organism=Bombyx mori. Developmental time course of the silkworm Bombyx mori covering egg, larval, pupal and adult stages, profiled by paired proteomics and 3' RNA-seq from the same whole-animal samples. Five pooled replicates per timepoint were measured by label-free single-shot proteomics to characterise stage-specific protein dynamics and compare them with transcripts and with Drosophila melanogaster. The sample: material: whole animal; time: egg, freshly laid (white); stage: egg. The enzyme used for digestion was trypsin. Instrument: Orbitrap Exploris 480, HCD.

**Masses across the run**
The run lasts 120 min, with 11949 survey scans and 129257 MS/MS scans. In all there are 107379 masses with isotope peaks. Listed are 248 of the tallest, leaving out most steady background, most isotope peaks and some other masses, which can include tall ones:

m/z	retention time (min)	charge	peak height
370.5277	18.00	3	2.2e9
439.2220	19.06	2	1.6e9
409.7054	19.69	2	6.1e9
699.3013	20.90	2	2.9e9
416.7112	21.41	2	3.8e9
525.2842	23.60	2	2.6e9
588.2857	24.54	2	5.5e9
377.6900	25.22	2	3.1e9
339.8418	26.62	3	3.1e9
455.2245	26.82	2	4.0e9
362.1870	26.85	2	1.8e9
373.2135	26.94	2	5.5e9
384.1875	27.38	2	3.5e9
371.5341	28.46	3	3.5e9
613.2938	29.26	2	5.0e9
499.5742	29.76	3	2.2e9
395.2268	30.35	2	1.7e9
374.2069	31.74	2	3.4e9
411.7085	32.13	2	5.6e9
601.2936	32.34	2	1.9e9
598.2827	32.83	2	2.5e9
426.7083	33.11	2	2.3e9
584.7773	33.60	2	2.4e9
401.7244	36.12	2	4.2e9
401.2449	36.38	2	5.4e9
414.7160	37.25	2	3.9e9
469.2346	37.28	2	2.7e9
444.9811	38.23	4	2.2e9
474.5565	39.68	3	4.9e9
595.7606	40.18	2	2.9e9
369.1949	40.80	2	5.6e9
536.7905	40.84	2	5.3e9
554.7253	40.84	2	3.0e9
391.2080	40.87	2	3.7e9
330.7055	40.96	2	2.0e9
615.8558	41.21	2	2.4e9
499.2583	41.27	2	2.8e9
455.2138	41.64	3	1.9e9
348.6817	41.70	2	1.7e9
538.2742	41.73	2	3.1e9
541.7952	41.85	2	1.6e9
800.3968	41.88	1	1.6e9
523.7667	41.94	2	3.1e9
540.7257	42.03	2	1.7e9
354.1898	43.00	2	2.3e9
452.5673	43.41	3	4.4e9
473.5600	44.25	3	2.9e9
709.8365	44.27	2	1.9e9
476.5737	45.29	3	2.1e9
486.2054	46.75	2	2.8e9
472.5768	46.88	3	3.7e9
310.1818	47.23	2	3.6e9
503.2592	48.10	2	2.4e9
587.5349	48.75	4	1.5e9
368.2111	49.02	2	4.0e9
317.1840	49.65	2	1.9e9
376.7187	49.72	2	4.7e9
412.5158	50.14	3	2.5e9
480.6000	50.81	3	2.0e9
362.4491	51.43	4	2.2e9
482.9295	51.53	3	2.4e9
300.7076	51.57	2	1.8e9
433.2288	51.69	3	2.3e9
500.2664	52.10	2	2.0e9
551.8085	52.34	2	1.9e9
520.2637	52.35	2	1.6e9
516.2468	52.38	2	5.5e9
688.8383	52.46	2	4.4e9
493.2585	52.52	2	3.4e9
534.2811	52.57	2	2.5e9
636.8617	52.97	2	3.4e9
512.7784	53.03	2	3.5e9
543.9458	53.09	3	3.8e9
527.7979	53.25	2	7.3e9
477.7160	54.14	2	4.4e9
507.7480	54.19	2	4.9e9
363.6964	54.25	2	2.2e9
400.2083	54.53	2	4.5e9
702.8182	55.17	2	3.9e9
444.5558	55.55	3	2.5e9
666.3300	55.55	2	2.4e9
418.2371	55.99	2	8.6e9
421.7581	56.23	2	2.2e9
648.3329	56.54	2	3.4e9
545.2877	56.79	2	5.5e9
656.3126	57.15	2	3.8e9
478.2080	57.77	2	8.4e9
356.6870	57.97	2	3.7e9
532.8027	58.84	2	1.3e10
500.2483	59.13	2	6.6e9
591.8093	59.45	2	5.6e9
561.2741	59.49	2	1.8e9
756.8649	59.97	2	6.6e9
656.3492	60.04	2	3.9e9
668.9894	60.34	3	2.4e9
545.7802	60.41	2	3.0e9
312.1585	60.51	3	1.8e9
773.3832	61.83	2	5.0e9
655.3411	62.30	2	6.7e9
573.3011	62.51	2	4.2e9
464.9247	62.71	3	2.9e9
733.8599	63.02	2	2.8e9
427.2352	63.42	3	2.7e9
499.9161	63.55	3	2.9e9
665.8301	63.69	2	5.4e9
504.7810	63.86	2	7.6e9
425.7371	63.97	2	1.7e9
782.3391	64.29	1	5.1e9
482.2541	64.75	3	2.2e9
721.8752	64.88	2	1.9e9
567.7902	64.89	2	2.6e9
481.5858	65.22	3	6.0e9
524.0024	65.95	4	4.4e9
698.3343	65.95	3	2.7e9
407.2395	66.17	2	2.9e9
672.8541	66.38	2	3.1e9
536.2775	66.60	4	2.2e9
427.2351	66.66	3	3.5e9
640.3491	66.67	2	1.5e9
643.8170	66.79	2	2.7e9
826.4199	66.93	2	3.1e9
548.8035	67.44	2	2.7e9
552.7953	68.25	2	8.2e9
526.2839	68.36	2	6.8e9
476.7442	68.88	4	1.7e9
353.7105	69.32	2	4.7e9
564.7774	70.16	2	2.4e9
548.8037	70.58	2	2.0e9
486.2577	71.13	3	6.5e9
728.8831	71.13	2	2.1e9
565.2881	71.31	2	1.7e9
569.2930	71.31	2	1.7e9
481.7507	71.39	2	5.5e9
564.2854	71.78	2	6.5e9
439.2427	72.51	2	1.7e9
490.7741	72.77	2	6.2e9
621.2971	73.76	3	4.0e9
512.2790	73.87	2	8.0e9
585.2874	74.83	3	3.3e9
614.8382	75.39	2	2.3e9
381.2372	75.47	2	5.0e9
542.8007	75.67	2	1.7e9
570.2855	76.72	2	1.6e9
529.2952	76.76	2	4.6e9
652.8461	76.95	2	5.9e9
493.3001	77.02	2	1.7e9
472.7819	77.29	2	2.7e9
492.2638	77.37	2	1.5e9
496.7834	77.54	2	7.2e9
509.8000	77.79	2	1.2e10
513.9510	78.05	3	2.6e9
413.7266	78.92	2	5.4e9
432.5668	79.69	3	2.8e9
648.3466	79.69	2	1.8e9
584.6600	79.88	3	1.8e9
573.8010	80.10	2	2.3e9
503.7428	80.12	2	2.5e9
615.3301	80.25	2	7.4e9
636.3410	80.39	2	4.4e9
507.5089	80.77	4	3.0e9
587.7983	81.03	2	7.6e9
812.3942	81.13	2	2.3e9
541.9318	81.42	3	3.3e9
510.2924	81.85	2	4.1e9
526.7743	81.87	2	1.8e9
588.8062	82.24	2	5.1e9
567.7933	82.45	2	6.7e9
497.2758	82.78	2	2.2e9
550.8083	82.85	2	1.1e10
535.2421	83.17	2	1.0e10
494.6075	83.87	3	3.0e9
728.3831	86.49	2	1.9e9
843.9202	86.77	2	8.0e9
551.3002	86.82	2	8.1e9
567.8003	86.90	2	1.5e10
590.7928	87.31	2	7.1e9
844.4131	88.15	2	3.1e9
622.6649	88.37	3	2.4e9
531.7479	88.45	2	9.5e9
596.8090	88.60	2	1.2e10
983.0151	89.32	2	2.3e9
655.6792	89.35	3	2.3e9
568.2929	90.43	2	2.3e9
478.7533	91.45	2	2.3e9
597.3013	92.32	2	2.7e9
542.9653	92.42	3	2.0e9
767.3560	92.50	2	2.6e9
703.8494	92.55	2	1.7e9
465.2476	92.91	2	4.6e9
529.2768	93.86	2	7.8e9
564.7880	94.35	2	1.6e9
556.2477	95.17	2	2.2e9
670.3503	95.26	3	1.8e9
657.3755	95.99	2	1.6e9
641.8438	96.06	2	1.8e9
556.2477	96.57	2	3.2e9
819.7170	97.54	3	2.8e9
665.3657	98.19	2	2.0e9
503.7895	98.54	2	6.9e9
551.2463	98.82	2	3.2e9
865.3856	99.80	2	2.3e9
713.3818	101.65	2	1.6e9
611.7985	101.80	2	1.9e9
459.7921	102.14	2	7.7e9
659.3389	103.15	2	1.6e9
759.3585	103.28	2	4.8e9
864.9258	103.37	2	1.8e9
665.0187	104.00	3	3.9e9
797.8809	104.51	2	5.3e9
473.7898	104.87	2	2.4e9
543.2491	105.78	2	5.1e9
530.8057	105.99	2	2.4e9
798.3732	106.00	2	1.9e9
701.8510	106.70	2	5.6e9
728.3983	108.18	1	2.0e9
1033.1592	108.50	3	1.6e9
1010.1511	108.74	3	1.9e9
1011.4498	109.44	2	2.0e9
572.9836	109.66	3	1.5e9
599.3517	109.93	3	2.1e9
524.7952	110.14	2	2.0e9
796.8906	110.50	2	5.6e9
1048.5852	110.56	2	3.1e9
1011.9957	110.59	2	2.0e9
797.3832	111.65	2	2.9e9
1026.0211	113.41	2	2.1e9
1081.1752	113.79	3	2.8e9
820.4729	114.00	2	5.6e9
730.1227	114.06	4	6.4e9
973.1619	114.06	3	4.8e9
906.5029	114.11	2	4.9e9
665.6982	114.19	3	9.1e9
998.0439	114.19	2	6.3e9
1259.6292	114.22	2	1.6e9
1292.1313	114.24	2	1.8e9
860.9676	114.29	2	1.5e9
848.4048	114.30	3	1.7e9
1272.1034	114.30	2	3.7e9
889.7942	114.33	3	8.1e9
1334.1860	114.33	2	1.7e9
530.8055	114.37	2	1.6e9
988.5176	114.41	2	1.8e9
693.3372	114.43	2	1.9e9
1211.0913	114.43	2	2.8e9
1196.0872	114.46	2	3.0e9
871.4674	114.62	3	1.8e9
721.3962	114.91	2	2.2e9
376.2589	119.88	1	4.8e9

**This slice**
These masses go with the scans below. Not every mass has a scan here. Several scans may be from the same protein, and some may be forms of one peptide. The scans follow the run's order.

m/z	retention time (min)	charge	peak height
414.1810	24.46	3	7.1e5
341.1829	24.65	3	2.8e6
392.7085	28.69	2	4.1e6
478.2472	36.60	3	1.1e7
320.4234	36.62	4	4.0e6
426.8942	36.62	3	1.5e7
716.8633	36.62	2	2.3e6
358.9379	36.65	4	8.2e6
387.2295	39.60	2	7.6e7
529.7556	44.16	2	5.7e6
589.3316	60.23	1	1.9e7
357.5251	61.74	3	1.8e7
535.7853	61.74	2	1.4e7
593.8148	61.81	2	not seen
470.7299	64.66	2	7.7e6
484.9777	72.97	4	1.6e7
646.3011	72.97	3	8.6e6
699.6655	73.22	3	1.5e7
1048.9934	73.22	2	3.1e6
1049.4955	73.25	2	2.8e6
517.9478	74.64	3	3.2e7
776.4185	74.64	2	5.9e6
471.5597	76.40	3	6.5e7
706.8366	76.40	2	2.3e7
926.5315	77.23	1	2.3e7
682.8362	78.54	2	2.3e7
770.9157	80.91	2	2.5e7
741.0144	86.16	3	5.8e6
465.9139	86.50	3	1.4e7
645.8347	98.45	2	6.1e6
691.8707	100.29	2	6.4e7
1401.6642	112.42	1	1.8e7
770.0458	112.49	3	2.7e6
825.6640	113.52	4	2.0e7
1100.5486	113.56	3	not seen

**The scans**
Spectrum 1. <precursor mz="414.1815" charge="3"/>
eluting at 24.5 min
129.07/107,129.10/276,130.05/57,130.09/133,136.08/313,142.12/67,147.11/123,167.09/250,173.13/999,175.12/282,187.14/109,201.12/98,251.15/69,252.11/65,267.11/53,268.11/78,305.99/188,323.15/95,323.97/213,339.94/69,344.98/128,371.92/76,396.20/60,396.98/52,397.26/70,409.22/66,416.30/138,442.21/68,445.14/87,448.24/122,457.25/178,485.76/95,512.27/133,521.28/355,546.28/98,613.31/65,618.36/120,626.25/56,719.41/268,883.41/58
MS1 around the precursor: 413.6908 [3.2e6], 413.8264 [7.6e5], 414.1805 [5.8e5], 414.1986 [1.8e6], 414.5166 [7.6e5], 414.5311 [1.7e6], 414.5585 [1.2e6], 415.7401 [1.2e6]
Peptide call: AGNN(deam)SSYHYAR
ID confidence: 0.35
Other possibilities: AGN(deam)NSSYHYAR 0.30
Fragment annotation for the first candidate: {"y1": 175.12, "y3": 409.22, "y4": 546.28, "y7": 883.41, "y7^2": 442.21, "b2": 129.07, "Imm-Y": 136.08}

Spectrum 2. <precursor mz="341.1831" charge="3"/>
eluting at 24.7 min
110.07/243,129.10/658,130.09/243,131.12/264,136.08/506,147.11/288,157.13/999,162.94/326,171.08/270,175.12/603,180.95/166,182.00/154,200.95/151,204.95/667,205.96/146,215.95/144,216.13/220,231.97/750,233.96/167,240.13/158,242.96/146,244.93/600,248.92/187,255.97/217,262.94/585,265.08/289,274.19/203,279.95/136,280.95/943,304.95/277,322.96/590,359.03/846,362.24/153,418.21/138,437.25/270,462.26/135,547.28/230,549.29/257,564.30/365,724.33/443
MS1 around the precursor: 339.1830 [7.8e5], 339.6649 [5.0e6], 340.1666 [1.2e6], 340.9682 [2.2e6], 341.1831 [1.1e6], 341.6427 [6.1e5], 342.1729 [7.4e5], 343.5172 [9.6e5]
Peptide call: AILC(cam)SDSKK
ID confidence: 0.99
Fragment annotation: {"y1": 147.11, "y3": 362.24, "y5": 564.30, "y6": 724.33, "y1-H2O": 129.10, "y1-NH3": 130.09, "a2": 157.13}

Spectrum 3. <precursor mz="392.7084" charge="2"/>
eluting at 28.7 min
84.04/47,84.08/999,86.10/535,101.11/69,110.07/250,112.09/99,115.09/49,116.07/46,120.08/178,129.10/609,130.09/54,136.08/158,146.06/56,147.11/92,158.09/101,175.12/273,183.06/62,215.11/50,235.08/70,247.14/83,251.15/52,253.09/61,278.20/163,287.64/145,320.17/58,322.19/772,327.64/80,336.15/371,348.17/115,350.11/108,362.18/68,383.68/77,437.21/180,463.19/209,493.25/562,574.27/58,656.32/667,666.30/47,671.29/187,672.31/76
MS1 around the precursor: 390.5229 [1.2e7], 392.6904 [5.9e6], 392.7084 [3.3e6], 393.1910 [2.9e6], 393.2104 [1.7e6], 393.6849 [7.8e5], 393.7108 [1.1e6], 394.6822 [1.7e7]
Peptide call: KYGGFGR
ID confidence: 0.99
Fragment annotation: {"y1": 175.12, "y5": 493.25, "y6": 656.32, "y1-NH3": 158.09, "y2-NH3": 215.11, "y3-NH3": 362.18, "a1": 101.11, "Imm-K-NH3": 84.08, "Imm-R-NH3": 112.09, "Imm-F": 120.08, "Imm-Y": 136.08}

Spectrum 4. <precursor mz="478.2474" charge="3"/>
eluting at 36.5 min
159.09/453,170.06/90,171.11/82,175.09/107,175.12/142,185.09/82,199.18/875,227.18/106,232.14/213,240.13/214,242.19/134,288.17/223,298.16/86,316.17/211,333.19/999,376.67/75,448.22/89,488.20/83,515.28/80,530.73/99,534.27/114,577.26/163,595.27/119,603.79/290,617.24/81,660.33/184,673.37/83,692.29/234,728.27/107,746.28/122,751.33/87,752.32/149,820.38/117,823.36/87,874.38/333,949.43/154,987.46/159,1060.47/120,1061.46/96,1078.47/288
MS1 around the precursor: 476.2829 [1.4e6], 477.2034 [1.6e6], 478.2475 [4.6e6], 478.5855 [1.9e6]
Peptide call: LLKEEKDEDWK
ID confidence: 0.99
Fragment annotation: {"y2": 333.19, "y3": 448.22, "y4": 577.26, "y5": 692.29, "y6": 820.38, "y7": 949.43, "y8": 1078.47, "y9^2": 603.79, "y10^2": 660.33, "b2": 227.18, "y2-NH3": 316.17, "y8-H2O": 1060.47, "y8-H2O^2": 530.73, "y9-NH3^2": 595.27, "a2": 199.18, "LK internal": 242.19, "KDED internal": 488.20, "KEEK internal": 515.28, "Imm-W": 159.09}

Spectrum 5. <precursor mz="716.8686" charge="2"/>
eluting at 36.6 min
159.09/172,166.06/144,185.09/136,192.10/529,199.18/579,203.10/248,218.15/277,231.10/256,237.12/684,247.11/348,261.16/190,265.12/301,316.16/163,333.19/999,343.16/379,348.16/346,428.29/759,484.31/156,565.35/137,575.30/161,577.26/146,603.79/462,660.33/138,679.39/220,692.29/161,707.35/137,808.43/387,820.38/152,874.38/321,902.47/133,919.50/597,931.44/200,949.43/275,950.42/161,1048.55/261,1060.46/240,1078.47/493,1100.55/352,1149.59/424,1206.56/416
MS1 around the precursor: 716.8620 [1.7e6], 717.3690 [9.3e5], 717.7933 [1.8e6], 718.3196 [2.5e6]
Same neutral mass as scan 4, in a different charge state and at about the same time. Shared peaks include scan 4's y2, y4, y5, y6, y7, y8, y9^2 and y10^2.
Peptide call: LLKEEKDEDWK
ID confidence: 0.99
Fragment annotation: {"y2": 333.19, "y4": 577.26, "y5": 692.29, "y6": 820.38, "y7": 949.43, "y8": 1078.47, "y9": 1206.56, "y9^2": 603.79, "y10^2": 660.33, "b4": 484.31, "b9": 1100.55, "y2-NH3": 316.16, "y8-H2O": 1060.46, "a2": 199.18, "Imm-W": 159.09}

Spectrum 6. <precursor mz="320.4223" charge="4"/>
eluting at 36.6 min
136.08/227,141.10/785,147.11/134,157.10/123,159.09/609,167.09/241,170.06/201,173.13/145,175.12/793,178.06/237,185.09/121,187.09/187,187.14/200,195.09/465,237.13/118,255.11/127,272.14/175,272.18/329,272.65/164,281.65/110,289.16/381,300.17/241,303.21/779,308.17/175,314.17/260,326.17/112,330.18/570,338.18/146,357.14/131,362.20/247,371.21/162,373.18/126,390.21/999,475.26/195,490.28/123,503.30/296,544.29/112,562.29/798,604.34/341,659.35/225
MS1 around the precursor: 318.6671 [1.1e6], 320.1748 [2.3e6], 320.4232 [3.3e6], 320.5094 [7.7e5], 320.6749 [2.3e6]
Peptide call: MGHIVHTLTNR
ID confidence: 0.90
Fragment annotation: {"y1": 175.12, "y2": 289.16, "y3": 390.21, "y4": 503.30, "y5": 604.34, "y6^2": 371.21, "b6^2": 338.18, "y2-NH3": 272.14, "y3-NH3": 373.18, "y6-H2O^2": 362.20, "GHI internal": 308.17}

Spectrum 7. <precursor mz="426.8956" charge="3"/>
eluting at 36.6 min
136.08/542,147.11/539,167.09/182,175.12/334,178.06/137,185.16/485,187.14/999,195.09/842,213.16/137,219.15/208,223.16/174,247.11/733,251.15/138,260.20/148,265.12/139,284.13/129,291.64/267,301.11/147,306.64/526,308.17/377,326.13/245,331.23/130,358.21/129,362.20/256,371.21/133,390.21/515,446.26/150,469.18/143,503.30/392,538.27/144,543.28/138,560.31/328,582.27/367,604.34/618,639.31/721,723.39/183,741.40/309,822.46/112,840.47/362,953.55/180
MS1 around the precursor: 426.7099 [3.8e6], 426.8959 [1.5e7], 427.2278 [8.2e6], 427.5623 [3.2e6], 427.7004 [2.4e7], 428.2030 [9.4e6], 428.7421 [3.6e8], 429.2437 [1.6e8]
Same neutral mass as scan 6, at another charge and at about the same time. The peaks in common include that scan's y1, y3, y4, y5 and y6^2.
Peptide call: MGHIVHTLTNR
ID confidence: 0.99
Fragment annotation: {"y1": 175.12, "y3": 390.21, "y4": 503.30, "y5": 604.34, "y6": 741.40, "y6^2": 371.21, "y7": 840.47, "y8": 953.55, "b3": 326.13, "y6-H2O": 723.39, "y6-H2O^2": 362.20, "y7-H2O": 822.46, "GHI internal": 308.17}

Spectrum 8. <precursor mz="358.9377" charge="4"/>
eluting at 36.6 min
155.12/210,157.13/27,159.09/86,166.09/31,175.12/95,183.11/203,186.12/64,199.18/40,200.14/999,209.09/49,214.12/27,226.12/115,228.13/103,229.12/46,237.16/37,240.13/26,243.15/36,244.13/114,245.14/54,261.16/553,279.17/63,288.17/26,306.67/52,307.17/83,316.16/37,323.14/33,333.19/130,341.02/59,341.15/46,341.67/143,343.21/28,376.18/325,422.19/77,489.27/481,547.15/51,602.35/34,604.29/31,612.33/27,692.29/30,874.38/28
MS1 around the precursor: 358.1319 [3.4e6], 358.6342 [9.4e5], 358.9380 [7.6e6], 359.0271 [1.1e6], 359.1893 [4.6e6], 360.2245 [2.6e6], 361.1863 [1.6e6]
Peptide call: LLKEEKDEDWK
ID confidence: 0.60
Fragment annotation: {"y2": 333.19, "y5": 692.29, "y2-NH3": 316.16, "a2": 199.18, "Imm-W": 159.09}

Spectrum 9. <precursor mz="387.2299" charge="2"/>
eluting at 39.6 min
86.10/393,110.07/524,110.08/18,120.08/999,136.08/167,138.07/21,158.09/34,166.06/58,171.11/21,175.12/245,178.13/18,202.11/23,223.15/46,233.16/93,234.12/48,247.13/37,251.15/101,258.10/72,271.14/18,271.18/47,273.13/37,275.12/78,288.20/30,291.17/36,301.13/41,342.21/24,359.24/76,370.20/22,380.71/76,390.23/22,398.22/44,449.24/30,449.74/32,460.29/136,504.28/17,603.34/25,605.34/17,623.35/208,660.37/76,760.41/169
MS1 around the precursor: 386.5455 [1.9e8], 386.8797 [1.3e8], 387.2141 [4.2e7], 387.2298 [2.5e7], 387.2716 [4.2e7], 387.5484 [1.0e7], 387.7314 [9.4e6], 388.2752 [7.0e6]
Peptide call: IGVNVSGK
ID confidence: 0.90
Fragment annotation: {"y3": 291.17, "y4": 390.23, "y5": 504.28, "y6": 603.34, "y7": 660.37, "b2": 171.11, "Imm-L/I": 86.10}
Likely co-fragmented peptide: FLHHYTALR/3 at m/z 386.55, with y1 175.12, y2 288.20, y3 359.24, b3 398.22, y4 460.29, y5 623.35, y6 760.41

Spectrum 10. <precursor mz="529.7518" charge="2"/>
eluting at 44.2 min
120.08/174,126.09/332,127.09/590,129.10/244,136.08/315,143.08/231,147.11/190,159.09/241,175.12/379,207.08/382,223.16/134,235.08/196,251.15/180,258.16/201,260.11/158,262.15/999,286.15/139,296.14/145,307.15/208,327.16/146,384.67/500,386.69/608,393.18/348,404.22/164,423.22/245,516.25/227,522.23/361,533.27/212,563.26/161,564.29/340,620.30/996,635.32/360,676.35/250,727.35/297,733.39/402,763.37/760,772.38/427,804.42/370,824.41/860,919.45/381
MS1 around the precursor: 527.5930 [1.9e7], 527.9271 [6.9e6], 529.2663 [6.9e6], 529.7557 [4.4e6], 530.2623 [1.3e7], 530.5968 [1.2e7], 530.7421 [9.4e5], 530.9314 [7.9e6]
Peptide call: GTHSLWDSR
ID confidence: 0.90
Fragment annotation: {"y1": 175.12, "y2": 262.15, "y4": 563.26, "y5": 676.35, "y6": 763.37, "b3": 296.14, "Imm-W": 159.09}

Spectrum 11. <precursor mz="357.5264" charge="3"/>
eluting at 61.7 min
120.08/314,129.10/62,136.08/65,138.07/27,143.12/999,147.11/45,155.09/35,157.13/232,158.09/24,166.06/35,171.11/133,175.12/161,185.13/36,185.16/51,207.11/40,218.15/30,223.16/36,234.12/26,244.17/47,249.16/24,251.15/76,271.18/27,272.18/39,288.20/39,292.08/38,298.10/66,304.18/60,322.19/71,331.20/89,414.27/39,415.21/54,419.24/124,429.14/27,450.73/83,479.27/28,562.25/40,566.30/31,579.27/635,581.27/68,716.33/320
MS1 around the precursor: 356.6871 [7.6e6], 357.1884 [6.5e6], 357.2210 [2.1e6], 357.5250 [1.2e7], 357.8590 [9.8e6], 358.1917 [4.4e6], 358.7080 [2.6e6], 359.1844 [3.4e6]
Peptide call: GLALHC(cam)MIR
ID confidence: 0.99
Fragment annotation: {"y1": 175.12, "y2": 288.20, "y3": 419.24, "y4": 579.27, "y5": 716.33, "y6^2": 415.21, "y7^2": 450.73, "b2": 171.11, "y1-NH3": 158.09, "y2-NH3": 271.18, "y4-NH3": 562.25, "a2": 143.12, "LA-CO internal": 157.13, "LA internal": 185.13, "LH-CO internal": 223.16, "LH internal": 251.15, "C(cam)M internal": 292.08, "HC(cam) internal": 298.10, "ALH internal": 322.19, "HC(cam)M internal": 429.14}

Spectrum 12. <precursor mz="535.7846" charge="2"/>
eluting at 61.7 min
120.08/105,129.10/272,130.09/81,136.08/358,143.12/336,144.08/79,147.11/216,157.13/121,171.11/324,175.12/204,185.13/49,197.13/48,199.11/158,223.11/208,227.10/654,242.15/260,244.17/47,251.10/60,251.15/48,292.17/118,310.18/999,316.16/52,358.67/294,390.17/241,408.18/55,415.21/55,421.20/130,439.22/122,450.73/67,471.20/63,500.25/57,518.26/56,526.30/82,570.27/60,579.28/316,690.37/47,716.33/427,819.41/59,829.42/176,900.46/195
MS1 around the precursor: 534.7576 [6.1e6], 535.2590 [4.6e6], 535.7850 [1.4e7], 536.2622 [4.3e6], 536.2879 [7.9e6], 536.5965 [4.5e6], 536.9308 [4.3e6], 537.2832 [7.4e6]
The same neutral mass as scan 11, in a different charge state and at about the same time. The peaks in common include scan 11's b2, y1, y4, y5, y6^2 and y7^2.
Peptide call: GLALHC(cam)MIR
ID confidence: 0.99
Fragment annotation: {"y1": 175.12, "y4": 579.28, "y5": 716.33, "y5^2": 358.67, "y6": 829.42, "y6^2": 415.21, "y7": 900.46, "y7^2": 450.73, "b2": 171.11, "b3": 242.15, "a2": 143.12}

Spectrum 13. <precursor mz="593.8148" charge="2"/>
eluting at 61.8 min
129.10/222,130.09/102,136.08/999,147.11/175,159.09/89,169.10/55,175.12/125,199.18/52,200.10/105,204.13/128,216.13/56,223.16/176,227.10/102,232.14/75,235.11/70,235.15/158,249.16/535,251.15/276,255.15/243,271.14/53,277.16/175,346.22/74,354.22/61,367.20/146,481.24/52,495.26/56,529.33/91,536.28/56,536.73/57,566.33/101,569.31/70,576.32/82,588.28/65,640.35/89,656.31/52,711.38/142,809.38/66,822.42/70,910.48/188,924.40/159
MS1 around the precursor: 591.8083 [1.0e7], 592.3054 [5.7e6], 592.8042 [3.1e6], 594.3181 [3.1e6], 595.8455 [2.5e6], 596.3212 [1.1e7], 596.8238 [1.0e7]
Peptide call: YIAQAASQVHV
ID confidence: 0.99
Fragment annotation: {"y2": 255.15, "y3": 354.22, "y5": 569.31, "y6": 640.35, "y7": 711.38, "y9": 910.48, "b2": 277.16, "y8-NH3": 822.42, "a2": 249.16, "AQ internal": 200.10, "AQA internal": 271.14, "Imm-Y": 136.08}

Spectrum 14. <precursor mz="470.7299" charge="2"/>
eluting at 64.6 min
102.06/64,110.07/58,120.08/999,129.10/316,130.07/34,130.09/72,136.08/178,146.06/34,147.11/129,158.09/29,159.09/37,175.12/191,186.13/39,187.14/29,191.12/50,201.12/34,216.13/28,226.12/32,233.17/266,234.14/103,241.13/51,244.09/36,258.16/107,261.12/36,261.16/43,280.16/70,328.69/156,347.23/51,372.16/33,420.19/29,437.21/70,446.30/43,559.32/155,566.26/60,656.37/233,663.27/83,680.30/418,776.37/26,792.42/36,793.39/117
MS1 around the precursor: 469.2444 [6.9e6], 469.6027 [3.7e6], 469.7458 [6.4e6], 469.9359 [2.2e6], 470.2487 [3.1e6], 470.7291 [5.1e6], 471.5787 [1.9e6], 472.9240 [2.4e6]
Peptide call: FLNEFDR
ID confidence: 0.90
Fragment annotation: {"y1": 175.12, "y3": 437.21, "y4": 566.26, "y5": 680.30, "y6": 793.39, "b2": 261.16, "y1-NH3": 158.09, "y3-NH3": 420.19, "y5-NH3": 663.27, "a2": 233.17, "NE internal": 244.09, "Imm-E": 102.06, "Imm-F": 120.08}

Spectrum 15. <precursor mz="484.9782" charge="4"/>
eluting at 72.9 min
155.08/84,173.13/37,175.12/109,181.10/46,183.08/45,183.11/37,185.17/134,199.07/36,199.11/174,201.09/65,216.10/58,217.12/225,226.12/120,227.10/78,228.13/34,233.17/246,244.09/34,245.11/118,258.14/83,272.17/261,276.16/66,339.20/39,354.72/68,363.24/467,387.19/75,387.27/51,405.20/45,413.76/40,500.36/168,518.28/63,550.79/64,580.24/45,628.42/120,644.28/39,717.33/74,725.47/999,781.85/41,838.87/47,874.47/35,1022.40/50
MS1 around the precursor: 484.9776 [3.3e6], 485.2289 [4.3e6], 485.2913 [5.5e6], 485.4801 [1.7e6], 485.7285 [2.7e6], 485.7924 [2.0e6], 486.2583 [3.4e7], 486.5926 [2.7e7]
Peptide call: FLNEFDRDMNHLEEK
ID confidence: 0.90
Fragment annotation: {"y2": 276.16, "y3": 405.20, "y4": 518.28, "y11^2": 717.33, "y12^2": 781.85, "y13^2": 838.87, "y2-H2O": 258.14, "y3-H2O": 387.19, "a2": 233.17}

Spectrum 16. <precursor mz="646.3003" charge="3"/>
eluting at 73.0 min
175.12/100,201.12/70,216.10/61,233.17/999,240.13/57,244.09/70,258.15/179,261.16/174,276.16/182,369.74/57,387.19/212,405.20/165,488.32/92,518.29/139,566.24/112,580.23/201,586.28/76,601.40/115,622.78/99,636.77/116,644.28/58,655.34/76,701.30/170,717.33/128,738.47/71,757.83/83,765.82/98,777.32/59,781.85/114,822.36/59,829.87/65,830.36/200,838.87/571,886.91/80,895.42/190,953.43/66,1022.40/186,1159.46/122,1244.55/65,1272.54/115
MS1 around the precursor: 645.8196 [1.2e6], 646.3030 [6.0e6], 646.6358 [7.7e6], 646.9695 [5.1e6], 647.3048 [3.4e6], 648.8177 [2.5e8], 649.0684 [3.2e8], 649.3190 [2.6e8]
Same neutral mass as scan 15, in a different charge state and at about the same time. The peaks in common include that scan's y2, y3, y4, y11^2, y12^2 and y13^2.
Peptide call: FLNEFDRDMNHLEEK
ID confidence: 0.99
Fragment annotation: {"y2": 276.16, "y3": 405.20, "y4": 518.29, "y5": 655.34, "y9^2": 586.28, "y11^2": 717.33, "y12^2": 781.85, "y13^2": 838.87, "y14^2": 895.42, "b2": 261.16, "y2-H2O": 258.15, "y3-H2O": 387.19, "y13-H2O^2": 829.87, "y13-NH3^2": 830.36, "a2": 233.17, "NE-CO internal": 216.10, "NE internal": 244.09}

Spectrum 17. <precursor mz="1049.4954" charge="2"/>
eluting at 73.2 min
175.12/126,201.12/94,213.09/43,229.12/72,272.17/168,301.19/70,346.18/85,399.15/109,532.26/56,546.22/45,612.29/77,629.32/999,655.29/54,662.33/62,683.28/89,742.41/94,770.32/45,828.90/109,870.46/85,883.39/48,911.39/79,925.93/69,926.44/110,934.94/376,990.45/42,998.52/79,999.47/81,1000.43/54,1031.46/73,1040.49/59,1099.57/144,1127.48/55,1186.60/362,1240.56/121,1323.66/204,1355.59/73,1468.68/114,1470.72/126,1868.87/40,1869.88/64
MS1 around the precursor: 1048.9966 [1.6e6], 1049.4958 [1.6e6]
Peptide call: VEPDGEFHSTQQIPWGNR as its M+1 isotope
ID confidence: 0.99
Fragment annotation: {"y1": 175.12, "y3": 346.18, "y4": 532.26, "y5": 629.32, "y6": 742.41, "y7": 870.46, "y8": 998.52, "y9": 1099.57, "y10": 1186.60, "y11": 1323.66, "y11^2": 662.33, "y12": 1470.72, "y14^2": 828.90, "y16": 1868.87, "y16^2": 934.94, "y17^2": 999.47, "b2": 229.12, "b8": 911.39, "b12": 1355.59, "b13": 1468.68, "y5-NH3": 612.29, "y16-H2O^2": 925.93, "y17-H2O^2": 990.45, "a2": 201.12, "a8": 883.39, "precursor-NH3^2": 1040.49, "PD internal": 213.09, "EPDG internal": 399.15, "PDGEF internal": 546.22, "PDGEFH internal": 683.28, "y16-H2O^2 isotope": 926.44, "y16 isotope": 1869.88}

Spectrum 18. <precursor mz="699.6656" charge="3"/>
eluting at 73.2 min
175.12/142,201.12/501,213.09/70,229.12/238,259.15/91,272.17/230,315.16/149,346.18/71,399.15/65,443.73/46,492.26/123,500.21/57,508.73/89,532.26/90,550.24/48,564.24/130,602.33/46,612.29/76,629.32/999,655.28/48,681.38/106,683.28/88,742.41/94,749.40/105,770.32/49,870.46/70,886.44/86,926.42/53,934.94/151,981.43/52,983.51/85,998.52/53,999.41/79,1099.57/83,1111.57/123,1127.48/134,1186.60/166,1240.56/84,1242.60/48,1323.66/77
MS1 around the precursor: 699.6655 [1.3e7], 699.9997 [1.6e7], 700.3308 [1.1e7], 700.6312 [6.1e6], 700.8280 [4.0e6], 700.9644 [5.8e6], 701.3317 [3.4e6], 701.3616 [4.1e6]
Peptide call: VEPDGEFHSTQQIPWGNR
ID confidence: 0.99
Fragment annotation: {"y1": 175.12, "y3": 346.18, "y4": 532.26, "y5": 629.32, "y5^2": 315.16, "y6": 742.41, "y7": 870.46, "y8": 998.52, "y9": 1099.57, "y10": 1186.60, "y11": 1323.66, "y16^2": 934.94, "b2": 229.12, "b10^2": 550.24, "y5-NH3": 612.29, "y16-NH3^2": 926.42, "a2": 201.12, "PD internal": 213.09, "PDGEFH internal": 683.28}

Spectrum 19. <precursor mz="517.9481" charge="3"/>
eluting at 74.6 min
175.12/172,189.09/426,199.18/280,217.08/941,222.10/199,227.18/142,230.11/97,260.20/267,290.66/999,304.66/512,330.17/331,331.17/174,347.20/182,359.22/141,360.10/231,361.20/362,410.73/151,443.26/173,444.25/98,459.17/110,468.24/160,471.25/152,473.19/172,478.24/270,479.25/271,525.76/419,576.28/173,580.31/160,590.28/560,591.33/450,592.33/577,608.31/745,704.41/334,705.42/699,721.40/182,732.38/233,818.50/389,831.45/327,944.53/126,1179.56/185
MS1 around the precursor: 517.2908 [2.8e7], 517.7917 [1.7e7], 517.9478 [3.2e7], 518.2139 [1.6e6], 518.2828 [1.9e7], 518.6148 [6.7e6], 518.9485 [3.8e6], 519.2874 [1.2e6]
Peptide call: RQWHLVDDELLK
ID confidence: 0.99
Fragment annotation: {"y2": 260.20, "y6": 732.38, "y7": 831.45, "y8": 944.53, "b3": 471.25, "b4": 608.31, "b4^2": 304.66, "b5": 721.40, "b5^2": 361.20, "b6^2": 410.73, "b7^2": 468.24, "b8^2": 525.76, "b9": 1179.56, "b9^2": 590.28, "a3": 443.26, "a4": 580.31, "DDE internal": 360.10, "VDDE internal": 459.17, "DDEL internal": 473.19}
Likely co-fragmented peptide: SEIIIMATR/2 at m/z 517.29, with y1 175.12, b2 217.08, y3 347.20, y4 478.24, y5 591.33, y6 704.41

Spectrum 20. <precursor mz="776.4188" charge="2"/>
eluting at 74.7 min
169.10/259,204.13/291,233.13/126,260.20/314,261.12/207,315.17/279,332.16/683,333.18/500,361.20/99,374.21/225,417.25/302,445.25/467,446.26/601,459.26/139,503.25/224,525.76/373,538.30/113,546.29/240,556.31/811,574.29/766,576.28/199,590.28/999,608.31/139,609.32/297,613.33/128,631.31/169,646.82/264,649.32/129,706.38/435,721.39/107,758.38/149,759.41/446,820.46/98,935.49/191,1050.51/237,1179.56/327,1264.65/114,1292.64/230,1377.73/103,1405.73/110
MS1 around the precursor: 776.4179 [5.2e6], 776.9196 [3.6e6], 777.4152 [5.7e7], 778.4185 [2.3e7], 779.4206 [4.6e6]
The same neutral mass as scan 19, in a different charge state and at about the same time. The peaks in common include scan 19's b4, b5, b8^2, b9, b9^2 and y2.
Peptide call: RQWHLVDDELLK
ID confidence: 0.99
Fragment annotation: {"y2": 260.20, "b4": 608.31, "b5": 721.39, "b6": 820.46, "b7": 935.49, "b8": 1050.51, "b8^2": 525.76, "b9": 1179.56, "b9^2": 590.28, "b10": 1292.64, "b10^2": 646.82, "b11": 1405.73, "y11-H2O": 1377.73, "a10": 1264.65}

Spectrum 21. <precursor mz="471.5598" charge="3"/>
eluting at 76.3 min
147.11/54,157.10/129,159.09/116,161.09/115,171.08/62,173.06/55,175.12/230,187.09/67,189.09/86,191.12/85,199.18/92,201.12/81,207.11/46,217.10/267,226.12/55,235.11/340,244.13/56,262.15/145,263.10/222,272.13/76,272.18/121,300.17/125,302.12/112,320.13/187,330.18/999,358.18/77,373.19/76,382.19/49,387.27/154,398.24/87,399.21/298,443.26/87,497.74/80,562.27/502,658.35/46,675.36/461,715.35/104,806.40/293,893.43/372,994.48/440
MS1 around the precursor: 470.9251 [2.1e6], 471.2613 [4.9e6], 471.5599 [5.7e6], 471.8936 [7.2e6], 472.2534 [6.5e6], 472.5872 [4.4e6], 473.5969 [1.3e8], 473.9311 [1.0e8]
Peptide call: FDGVTSMLYHSR
ID confidence: 0.99
Fragment annotation: {"y1": 175.12, "y2": 262.15, "y3": 399.21, "y4": 562.27, "y5": 675.36, "y6": 806.40, "y7": 893.43, "y8": 994.48, "y8^2": 497.74, "b2": 263.10, "b3": 320.13, "y3-NH3": 382.19, "b3-H2O": 302.12, "a2": 235.11, "GV internal": 157.10, "TS-CO internal": 161.09, "TS-H2O internal": 171.08, "DG internal": 173.06, "TS internal": 189.09, "VT internal": 201.12, "DGV internal": 272.13}

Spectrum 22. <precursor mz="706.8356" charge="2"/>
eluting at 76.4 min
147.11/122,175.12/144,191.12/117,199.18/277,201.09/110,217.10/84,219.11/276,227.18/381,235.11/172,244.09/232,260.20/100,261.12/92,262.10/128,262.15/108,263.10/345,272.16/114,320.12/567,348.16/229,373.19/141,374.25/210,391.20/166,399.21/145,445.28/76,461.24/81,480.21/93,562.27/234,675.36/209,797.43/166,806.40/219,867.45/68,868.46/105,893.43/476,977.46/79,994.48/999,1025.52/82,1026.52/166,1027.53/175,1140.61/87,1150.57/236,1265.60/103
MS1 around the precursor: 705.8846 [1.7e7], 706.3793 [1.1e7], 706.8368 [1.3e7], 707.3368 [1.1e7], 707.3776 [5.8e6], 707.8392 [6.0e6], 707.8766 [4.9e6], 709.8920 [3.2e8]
The same neutral mass as scan 21, in a different charge state and at about the same time. Recurring here: scan 21's y1, y2, y3, y4, y5, y6, y7 and y8.
Peptide call: FDGVTSMLYHSR
ID confidence: 0.99
Fragment annotation: {"y1": 175.12, "y2": 262.15, "y3": 399.21, "y4": 562.27, "y5": 675.36, "y6": 806.40, "y7": 893.43, "y8": 994.48, "y10": 1150.57, "y11": 1265.60, "b2": 263.10, "b3": 320.12, "y8-NH3": 977.46, "a2": 235.11}

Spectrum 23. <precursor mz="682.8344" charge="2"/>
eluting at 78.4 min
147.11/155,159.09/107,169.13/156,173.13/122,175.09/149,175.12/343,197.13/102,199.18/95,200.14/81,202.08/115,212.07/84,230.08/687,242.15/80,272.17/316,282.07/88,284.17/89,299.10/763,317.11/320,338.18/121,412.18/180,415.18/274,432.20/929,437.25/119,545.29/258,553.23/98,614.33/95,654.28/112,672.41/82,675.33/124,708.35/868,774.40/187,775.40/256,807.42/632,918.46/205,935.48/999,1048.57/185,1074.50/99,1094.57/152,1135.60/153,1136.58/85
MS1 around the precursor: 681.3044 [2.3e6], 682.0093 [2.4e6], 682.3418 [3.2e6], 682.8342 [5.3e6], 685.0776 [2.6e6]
Peptide call: NDSIQVYIPC(cam)R
ID confidence: 0.99
Fragment annotation: {"y1": 175.12, "y3": 432.20, "y4": 545.29, "y5": 708.35, "y6": 807.42, "y7": 935.48, "y8": 1048.57, "y9": 1135.60, "b2": 230.08, "b3": 317.11, "y3-NH3": 415.18, "y7-NH3": 918.46, "b2-H2O": 212.07, "b3-H2O": 299.10, "b4-H2O": 412.18, "a2": 202.08, "IQ internal": 242.15}

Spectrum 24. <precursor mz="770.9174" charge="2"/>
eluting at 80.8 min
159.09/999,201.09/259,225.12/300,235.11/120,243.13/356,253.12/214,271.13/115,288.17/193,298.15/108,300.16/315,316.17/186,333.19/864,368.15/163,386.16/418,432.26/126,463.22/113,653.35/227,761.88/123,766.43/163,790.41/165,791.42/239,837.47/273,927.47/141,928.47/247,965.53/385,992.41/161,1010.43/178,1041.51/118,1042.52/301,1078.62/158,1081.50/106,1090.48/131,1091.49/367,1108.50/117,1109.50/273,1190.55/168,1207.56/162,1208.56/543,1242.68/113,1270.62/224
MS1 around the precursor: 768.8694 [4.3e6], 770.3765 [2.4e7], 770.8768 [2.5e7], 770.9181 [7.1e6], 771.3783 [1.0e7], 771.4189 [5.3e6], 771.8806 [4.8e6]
Peptide call: unidentified

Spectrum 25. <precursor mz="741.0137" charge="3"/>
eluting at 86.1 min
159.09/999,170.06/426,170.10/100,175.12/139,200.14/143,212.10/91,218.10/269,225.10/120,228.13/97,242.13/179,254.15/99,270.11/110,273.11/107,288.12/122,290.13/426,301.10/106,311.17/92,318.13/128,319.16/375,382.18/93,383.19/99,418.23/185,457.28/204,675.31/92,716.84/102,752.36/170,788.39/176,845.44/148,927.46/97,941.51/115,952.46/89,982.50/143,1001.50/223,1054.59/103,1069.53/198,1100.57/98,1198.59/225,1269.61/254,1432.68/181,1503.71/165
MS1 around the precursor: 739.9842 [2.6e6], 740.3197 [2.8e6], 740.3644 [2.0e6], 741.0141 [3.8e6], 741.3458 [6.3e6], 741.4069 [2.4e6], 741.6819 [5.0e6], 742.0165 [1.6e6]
Peptide call: WMEGTIAYAESHDQALVGDK
ID confidence: 0.99
Fragment annotation: {"y3": 319.16, "y4": 418.23, "y8": 845.44, "y9": 982.50, "y10": 1069.53, "y12": 1269.61, "y13": 1432.68, "y13^2": 716.84, "y14": 1503.71, "y14^2": 752.36, "y18^2": 952.46, "b2": 318.13, "a2": 290.13, "EGT-H2O internal": 270.11, "EGT internal": 288.12, "Imm-W": 159.09}

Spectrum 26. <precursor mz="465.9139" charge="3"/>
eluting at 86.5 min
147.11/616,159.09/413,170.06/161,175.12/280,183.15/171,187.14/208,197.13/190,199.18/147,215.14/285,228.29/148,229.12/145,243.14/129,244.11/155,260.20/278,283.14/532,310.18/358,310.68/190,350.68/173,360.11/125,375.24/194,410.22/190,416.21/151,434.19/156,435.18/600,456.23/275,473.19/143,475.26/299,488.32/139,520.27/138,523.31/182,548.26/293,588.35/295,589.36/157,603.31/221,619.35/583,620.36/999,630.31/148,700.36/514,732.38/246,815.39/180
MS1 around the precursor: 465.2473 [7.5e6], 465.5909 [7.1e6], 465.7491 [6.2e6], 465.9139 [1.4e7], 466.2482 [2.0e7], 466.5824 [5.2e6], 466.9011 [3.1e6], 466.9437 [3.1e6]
Against scan 19, the neutral mass is about 156.10 Da lighter. The peaks in common include that scan's y2 and y6. Moved by the same mass, divided by the ion's charge: that scan's b5^2 to 283.14 (b4^2 here).
Peptide call: QWHLVDDELLK
ID confidence: 0.98
Fragment annotation: {"y1": 147.11, "y2": 260.20, "y3^2": 187.14, "y6": 732.38, "b4^2": 283.14, "b3-H2O": 434.19, "b3-NH3": 435.18, "b4-NH3": 548.26, "DDEL internal": 473.19, "Imm-W": 159.09}

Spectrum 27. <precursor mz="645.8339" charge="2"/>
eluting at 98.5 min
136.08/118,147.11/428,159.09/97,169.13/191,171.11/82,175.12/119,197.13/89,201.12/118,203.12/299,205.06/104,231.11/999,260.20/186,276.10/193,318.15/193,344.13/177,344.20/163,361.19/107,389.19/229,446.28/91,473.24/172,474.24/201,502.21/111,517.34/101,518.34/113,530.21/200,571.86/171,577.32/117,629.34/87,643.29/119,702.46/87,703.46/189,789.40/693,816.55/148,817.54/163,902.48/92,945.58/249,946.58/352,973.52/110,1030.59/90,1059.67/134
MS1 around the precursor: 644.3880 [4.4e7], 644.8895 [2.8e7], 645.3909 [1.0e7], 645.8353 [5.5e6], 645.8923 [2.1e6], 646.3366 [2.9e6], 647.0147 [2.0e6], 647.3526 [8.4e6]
Peptide call: LGM(ox)AIPDMWIK
ID confidence: 0.99
Fragment annotation: {"y1": 147.11, "y2": 260.20, "y3": 446.28, "y4": 577.32, "y6": 789.40, "y7": 902.48, "y8": 973.52, "b2": 171.11, "b3": 318.15, "b4": 389.19, "a4": 361.19, "GM(ox)A internal": 276.10, "PDM internal": 344.13, "PDMWI internal": 643.29, "Imm-W": 159.09}

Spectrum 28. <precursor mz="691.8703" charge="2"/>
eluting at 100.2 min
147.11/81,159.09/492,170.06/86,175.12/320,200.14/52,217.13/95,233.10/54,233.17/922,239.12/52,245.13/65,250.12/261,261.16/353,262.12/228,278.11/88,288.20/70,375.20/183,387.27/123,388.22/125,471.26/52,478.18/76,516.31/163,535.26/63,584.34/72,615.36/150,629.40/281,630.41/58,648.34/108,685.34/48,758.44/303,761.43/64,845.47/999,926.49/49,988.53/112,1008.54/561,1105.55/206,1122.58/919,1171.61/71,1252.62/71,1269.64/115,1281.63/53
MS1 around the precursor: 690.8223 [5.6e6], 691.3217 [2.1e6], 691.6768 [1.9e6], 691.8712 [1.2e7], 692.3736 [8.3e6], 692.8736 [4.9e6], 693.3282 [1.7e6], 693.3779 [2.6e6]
Peptide call: LFNYSEIEVLR
ID confidence: 0.99
Fragment annotation: {"y1": 175.12, "y2": 288.20, "y3": 387.27, "y4": 516.31, "y5": 629.40, "y6": 758.44, "y7": 845.47, "y8": 1008.54, "y9": 1122.58, "y10": 1269.64, "b2": 261.16, "b3": 375.20, "y9-NH3": 1105.55, "y10-NH3": 1252.62, "a2": 233.17, "NY-CO internal": 250.12, "FN internal": 262.12, "NY internal": 278.11}

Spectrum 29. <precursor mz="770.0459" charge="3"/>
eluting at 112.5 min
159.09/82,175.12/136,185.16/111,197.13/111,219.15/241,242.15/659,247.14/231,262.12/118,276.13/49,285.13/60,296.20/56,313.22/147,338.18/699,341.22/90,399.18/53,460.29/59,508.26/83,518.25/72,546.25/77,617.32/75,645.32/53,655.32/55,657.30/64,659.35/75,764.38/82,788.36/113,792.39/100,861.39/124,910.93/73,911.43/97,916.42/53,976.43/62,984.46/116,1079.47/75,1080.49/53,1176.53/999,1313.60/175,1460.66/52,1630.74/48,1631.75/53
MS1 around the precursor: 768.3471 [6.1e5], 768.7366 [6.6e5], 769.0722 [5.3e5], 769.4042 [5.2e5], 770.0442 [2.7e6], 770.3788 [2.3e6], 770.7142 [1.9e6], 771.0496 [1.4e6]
Peptide call: AGLVFVFNFHPYQSFTDYR
ID confidence: 0.99
Fragment annotation: {"y1": 175.12, "y2": 338.18, "y6": 788.36, "y7": 916.42, "y9": 1176.53, "y10": 1313.60, "y10^2": 657.30, "y11": 1460.66, "y13^2": 861.39, "y14^2": 910.93, "y15^2": 984.46, "b3": 242.15, "b4": 341.22, "a4": 313.22, "VF-CO internal": 219.15, "VF internal": 247.14, "FN internal": 262.12, "FH internal": 285.13, "NFH internal": 399.18, "FVFN internal": 508.26, "FNFH internal": 546.25, "y14^2 isotope": 911.43}

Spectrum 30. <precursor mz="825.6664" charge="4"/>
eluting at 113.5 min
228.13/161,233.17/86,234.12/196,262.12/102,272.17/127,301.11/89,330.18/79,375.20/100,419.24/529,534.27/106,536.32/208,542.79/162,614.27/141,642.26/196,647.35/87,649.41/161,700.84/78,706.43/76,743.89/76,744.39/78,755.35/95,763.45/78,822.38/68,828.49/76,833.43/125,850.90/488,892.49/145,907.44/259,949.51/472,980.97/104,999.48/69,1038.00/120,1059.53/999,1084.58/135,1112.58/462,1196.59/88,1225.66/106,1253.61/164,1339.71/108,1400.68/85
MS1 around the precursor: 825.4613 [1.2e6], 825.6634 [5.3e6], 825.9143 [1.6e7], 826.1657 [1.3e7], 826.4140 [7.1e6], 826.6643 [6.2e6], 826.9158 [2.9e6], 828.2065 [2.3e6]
Peptide call: LITHALGGEGYLNFIGNEFGHPEWLDFPR
ID confidence: 0.99
Fragment annotation: {"y2": 272.17, "y3": 419.24, "y4": 534.27, "y5": 647.35, "y6": 833.43, "y8": 1059.53, "y9": 1196.59, "y10": 1253.61, "y11": 1400.68, "y11^2": 700.84, "y13^2": 822.38, "y14^2": 850.90, "y15^2": 907.44, "y16^2": 980.97, "y17^2": 1038.00, "b5": 536.32, "b6": 649.41, "b7": 706.43, "b8": 763.45, "b9": 892.49, "b10": 949.51, "b11": 1112.58, "b12": 1225.66, "b13": 1339.71, "b14^2": 743.89, "a11": 1084.58, "LN internal": 228.13, "NF-CO internal": 234.12, "NF internal": 262.12, "GNE internal": 301.11, "LNF internal": 375.20, "b14^2 isotope": 744.39}

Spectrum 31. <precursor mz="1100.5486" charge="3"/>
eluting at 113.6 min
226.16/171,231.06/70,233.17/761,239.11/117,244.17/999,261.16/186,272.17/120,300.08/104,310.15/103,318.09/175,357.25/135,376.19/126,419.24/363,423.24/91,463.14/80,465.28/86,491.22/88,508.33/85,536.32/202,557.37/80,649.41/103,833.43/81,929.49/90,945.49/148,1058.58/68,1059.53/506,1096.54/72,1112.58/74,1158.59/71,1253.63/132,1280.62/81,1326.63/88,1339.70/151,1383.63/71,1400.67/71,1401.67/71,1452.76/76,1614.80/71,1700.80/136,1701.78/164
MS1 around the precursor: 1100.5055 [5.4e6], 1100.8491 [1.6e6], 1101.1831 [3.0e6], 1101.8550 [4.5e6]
The same neutral mass as scan 30, at another charge and at about the same time. Recurring here: that scan's b11, b13, y2, y3, y6, y8, y10 and y11.
Peptide call: LITHALGGEGYLNFIGNEFGHPEWLDFPR
ID confidence: 0.90
Fragment annotation: {"y2": 272.17, "y3": 419.24, "y6": 833.43, "y8": 1059.53, "y10": 1253.63, "y11": 1400.67, "y14": 1700.80, "b4": 465.28, "b5": 536.32, "b6": 649.41, "b11": 1112.58, "b13": 1339.70, "y11-NH3": 1383.63, "a5": 508.33, "THA internal": 310.15, "LDF internal": 376.19, "ITHA internal": 423.24, "y11 isotope": 1401.67}

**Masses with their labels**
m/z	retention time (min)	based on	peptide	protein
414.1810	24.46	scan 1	AGNN(deam)SSYHYAR (only a guess)	1,4-alpha-glucan branching enzyme (A0A8R2GAR6), if the peptide is right
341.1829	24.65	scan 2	AILC(cam)SDSKK	1,4-alpha-glucan branching enzyme (A0A8R2GAR6)
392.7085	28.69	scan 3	KYGGFGR	1,4-alpha-glucan branching enzyme (A0A8R2GAR6)
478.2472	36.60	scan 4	LLKEEKDEDWK	1,4-alpha-glucan branching enzyme (A0A8R2GAR6)
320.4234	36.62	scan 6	MGHIVHTLTNR	1,4-alpha-glucan branching enzyme (A0A8R2GAR6)
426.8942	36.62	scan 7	MGHIVHTLTNR	1,4-alpha-glucan branching enzyme (A0A8R2GAR6)
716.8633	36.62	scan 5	LLKEEKDEDWK	1,4-alpha-glucan branching enzyme (A0A8R2GAR6)
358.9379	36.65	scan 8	LLKEEKDEDWK (uncertain)	1,4-alpha-glucan branching enzyme (A0A8R2GAR6), if the peptide is right
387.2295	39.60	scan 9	IGVNVSGK	1,4-alpha-glucan branching enzyme (A0A8R2GAR6)
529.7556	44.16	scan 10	GTHSLWDSR	1,4-alpha-glucan branching enzyme (A0A8R2GAR6)
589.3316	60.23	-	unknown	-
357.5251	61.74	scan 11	GLALHC(cam)MIR	1,4-alpha-glucan branching enzyme (A0A8R2GAR6)
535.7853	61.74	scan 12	GLALHC(cam)MIR	1,4-alpha-glucan branching enzyme (A0A8R2GAR6)
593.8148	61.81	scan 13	YIAQAASQVHV	FIBL
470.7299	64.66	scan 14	FLNEFDR	1,4-alpha-glucan branching enzyme (A0A8R2GAR6)
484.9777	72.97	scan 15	FLNEFDRDMNHLEEK	1,4-alpha-glucan branching enzyme (A0A8R2GAR6)
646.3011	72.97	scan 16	FLNEFDRDMNHLEEK	1,4-alpha-glucan branching enzyme (A0A8R2GAR6)
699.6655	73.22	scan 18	VEPDGEFHSTQQIPWGNR	1,4-alpha-glucan branching enzyme (A0A8R2GAR6)
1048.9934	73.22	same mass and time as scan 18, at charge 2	VEPDGEFHSTQQIPWGNR	1,4-alpha-glucan branching enzyme (A0A8R2GAR6)
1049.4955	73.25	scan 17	VEPDGEFHSTQQIPWGNR as its M+1 isotope	1,4-alpha-glucan branching enzyme (A0A8R2GAR6)
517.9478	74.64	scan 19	RQWHLVDDELLK	1,4-alpha-glucan branching enzyme (A0A8R2GAR6)
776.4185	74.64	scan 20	RQWHLVDDELLK	1,4-alpha-glucan branching enzyme (A0A8R2GAR6)
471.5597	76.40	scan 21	FDGVTSMLYHSR	1,4-alpha-glucan branching enzyme (A0A8R2GAR6)
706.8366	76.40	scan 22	FDGVTSMLYHSR	1,4-alpha-glucan branching enzyme (A0A8R2GAR6)
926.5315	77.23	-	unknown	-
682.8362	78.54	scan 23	NDSIQVYIPC(cam)R	1,4-alpha-glucan branching enzyme (A0A8R2GAR6)
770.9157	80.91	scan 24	unknown	-
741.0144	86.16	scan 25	WMEGTIAYAESHDQALVGDK	1,4-alpha-glucan branching enzyme (A0A8R2GAR6)
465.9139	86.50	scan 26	QWHLVDDELLK	1,4-alpha-glucan branching enzyme (A0A8R2GAR6)
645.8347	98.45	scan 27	LGM(ox)AIPDMWIK	1,4-alpha-glucan branching enzyme (A0A8R2GAR6)
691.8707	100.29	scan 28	LFNYSEIEVLR	1,4-alpha-glucan branching enzyme (A0A8R2GAR6)
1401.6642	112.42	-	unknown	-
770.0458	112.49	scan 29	AGLVFVFNFHPYQSFTDYR	1,4-alpha-glucan branching enzyme (A0A8R2GAR6)
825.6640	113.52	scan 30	LITHALGGEGYLNFIGNEFGHPEWLDFPR	1,4-alpha-glucan branching enzyme (A0A8R2GAR6)
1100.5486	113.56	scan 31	LITHALGGEGYLNFIGNEFGHPEWLDFPR	1,4-alpha-glucan branching enzyme (A0A8R2GAR6)

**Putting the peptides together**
- Scans 2, 3, 4, 5, 6, 7, 9, 10, 11, 12, 14, 15, 16, 17, 18, 19, 20, 21, 22, 23, 25, 26, 27, 28, 29, 30 and 31: 19 peptides of 1,4-alpha-glucan branching enzyme (A0A8R2GAR6). These scans cover residues 302-321, 341-352, 420-452, 454-473, 501-538, 550-561, 564-578, 604-630 and 633-676 of its 684 residues. Scans 1 and 8 may belong here too.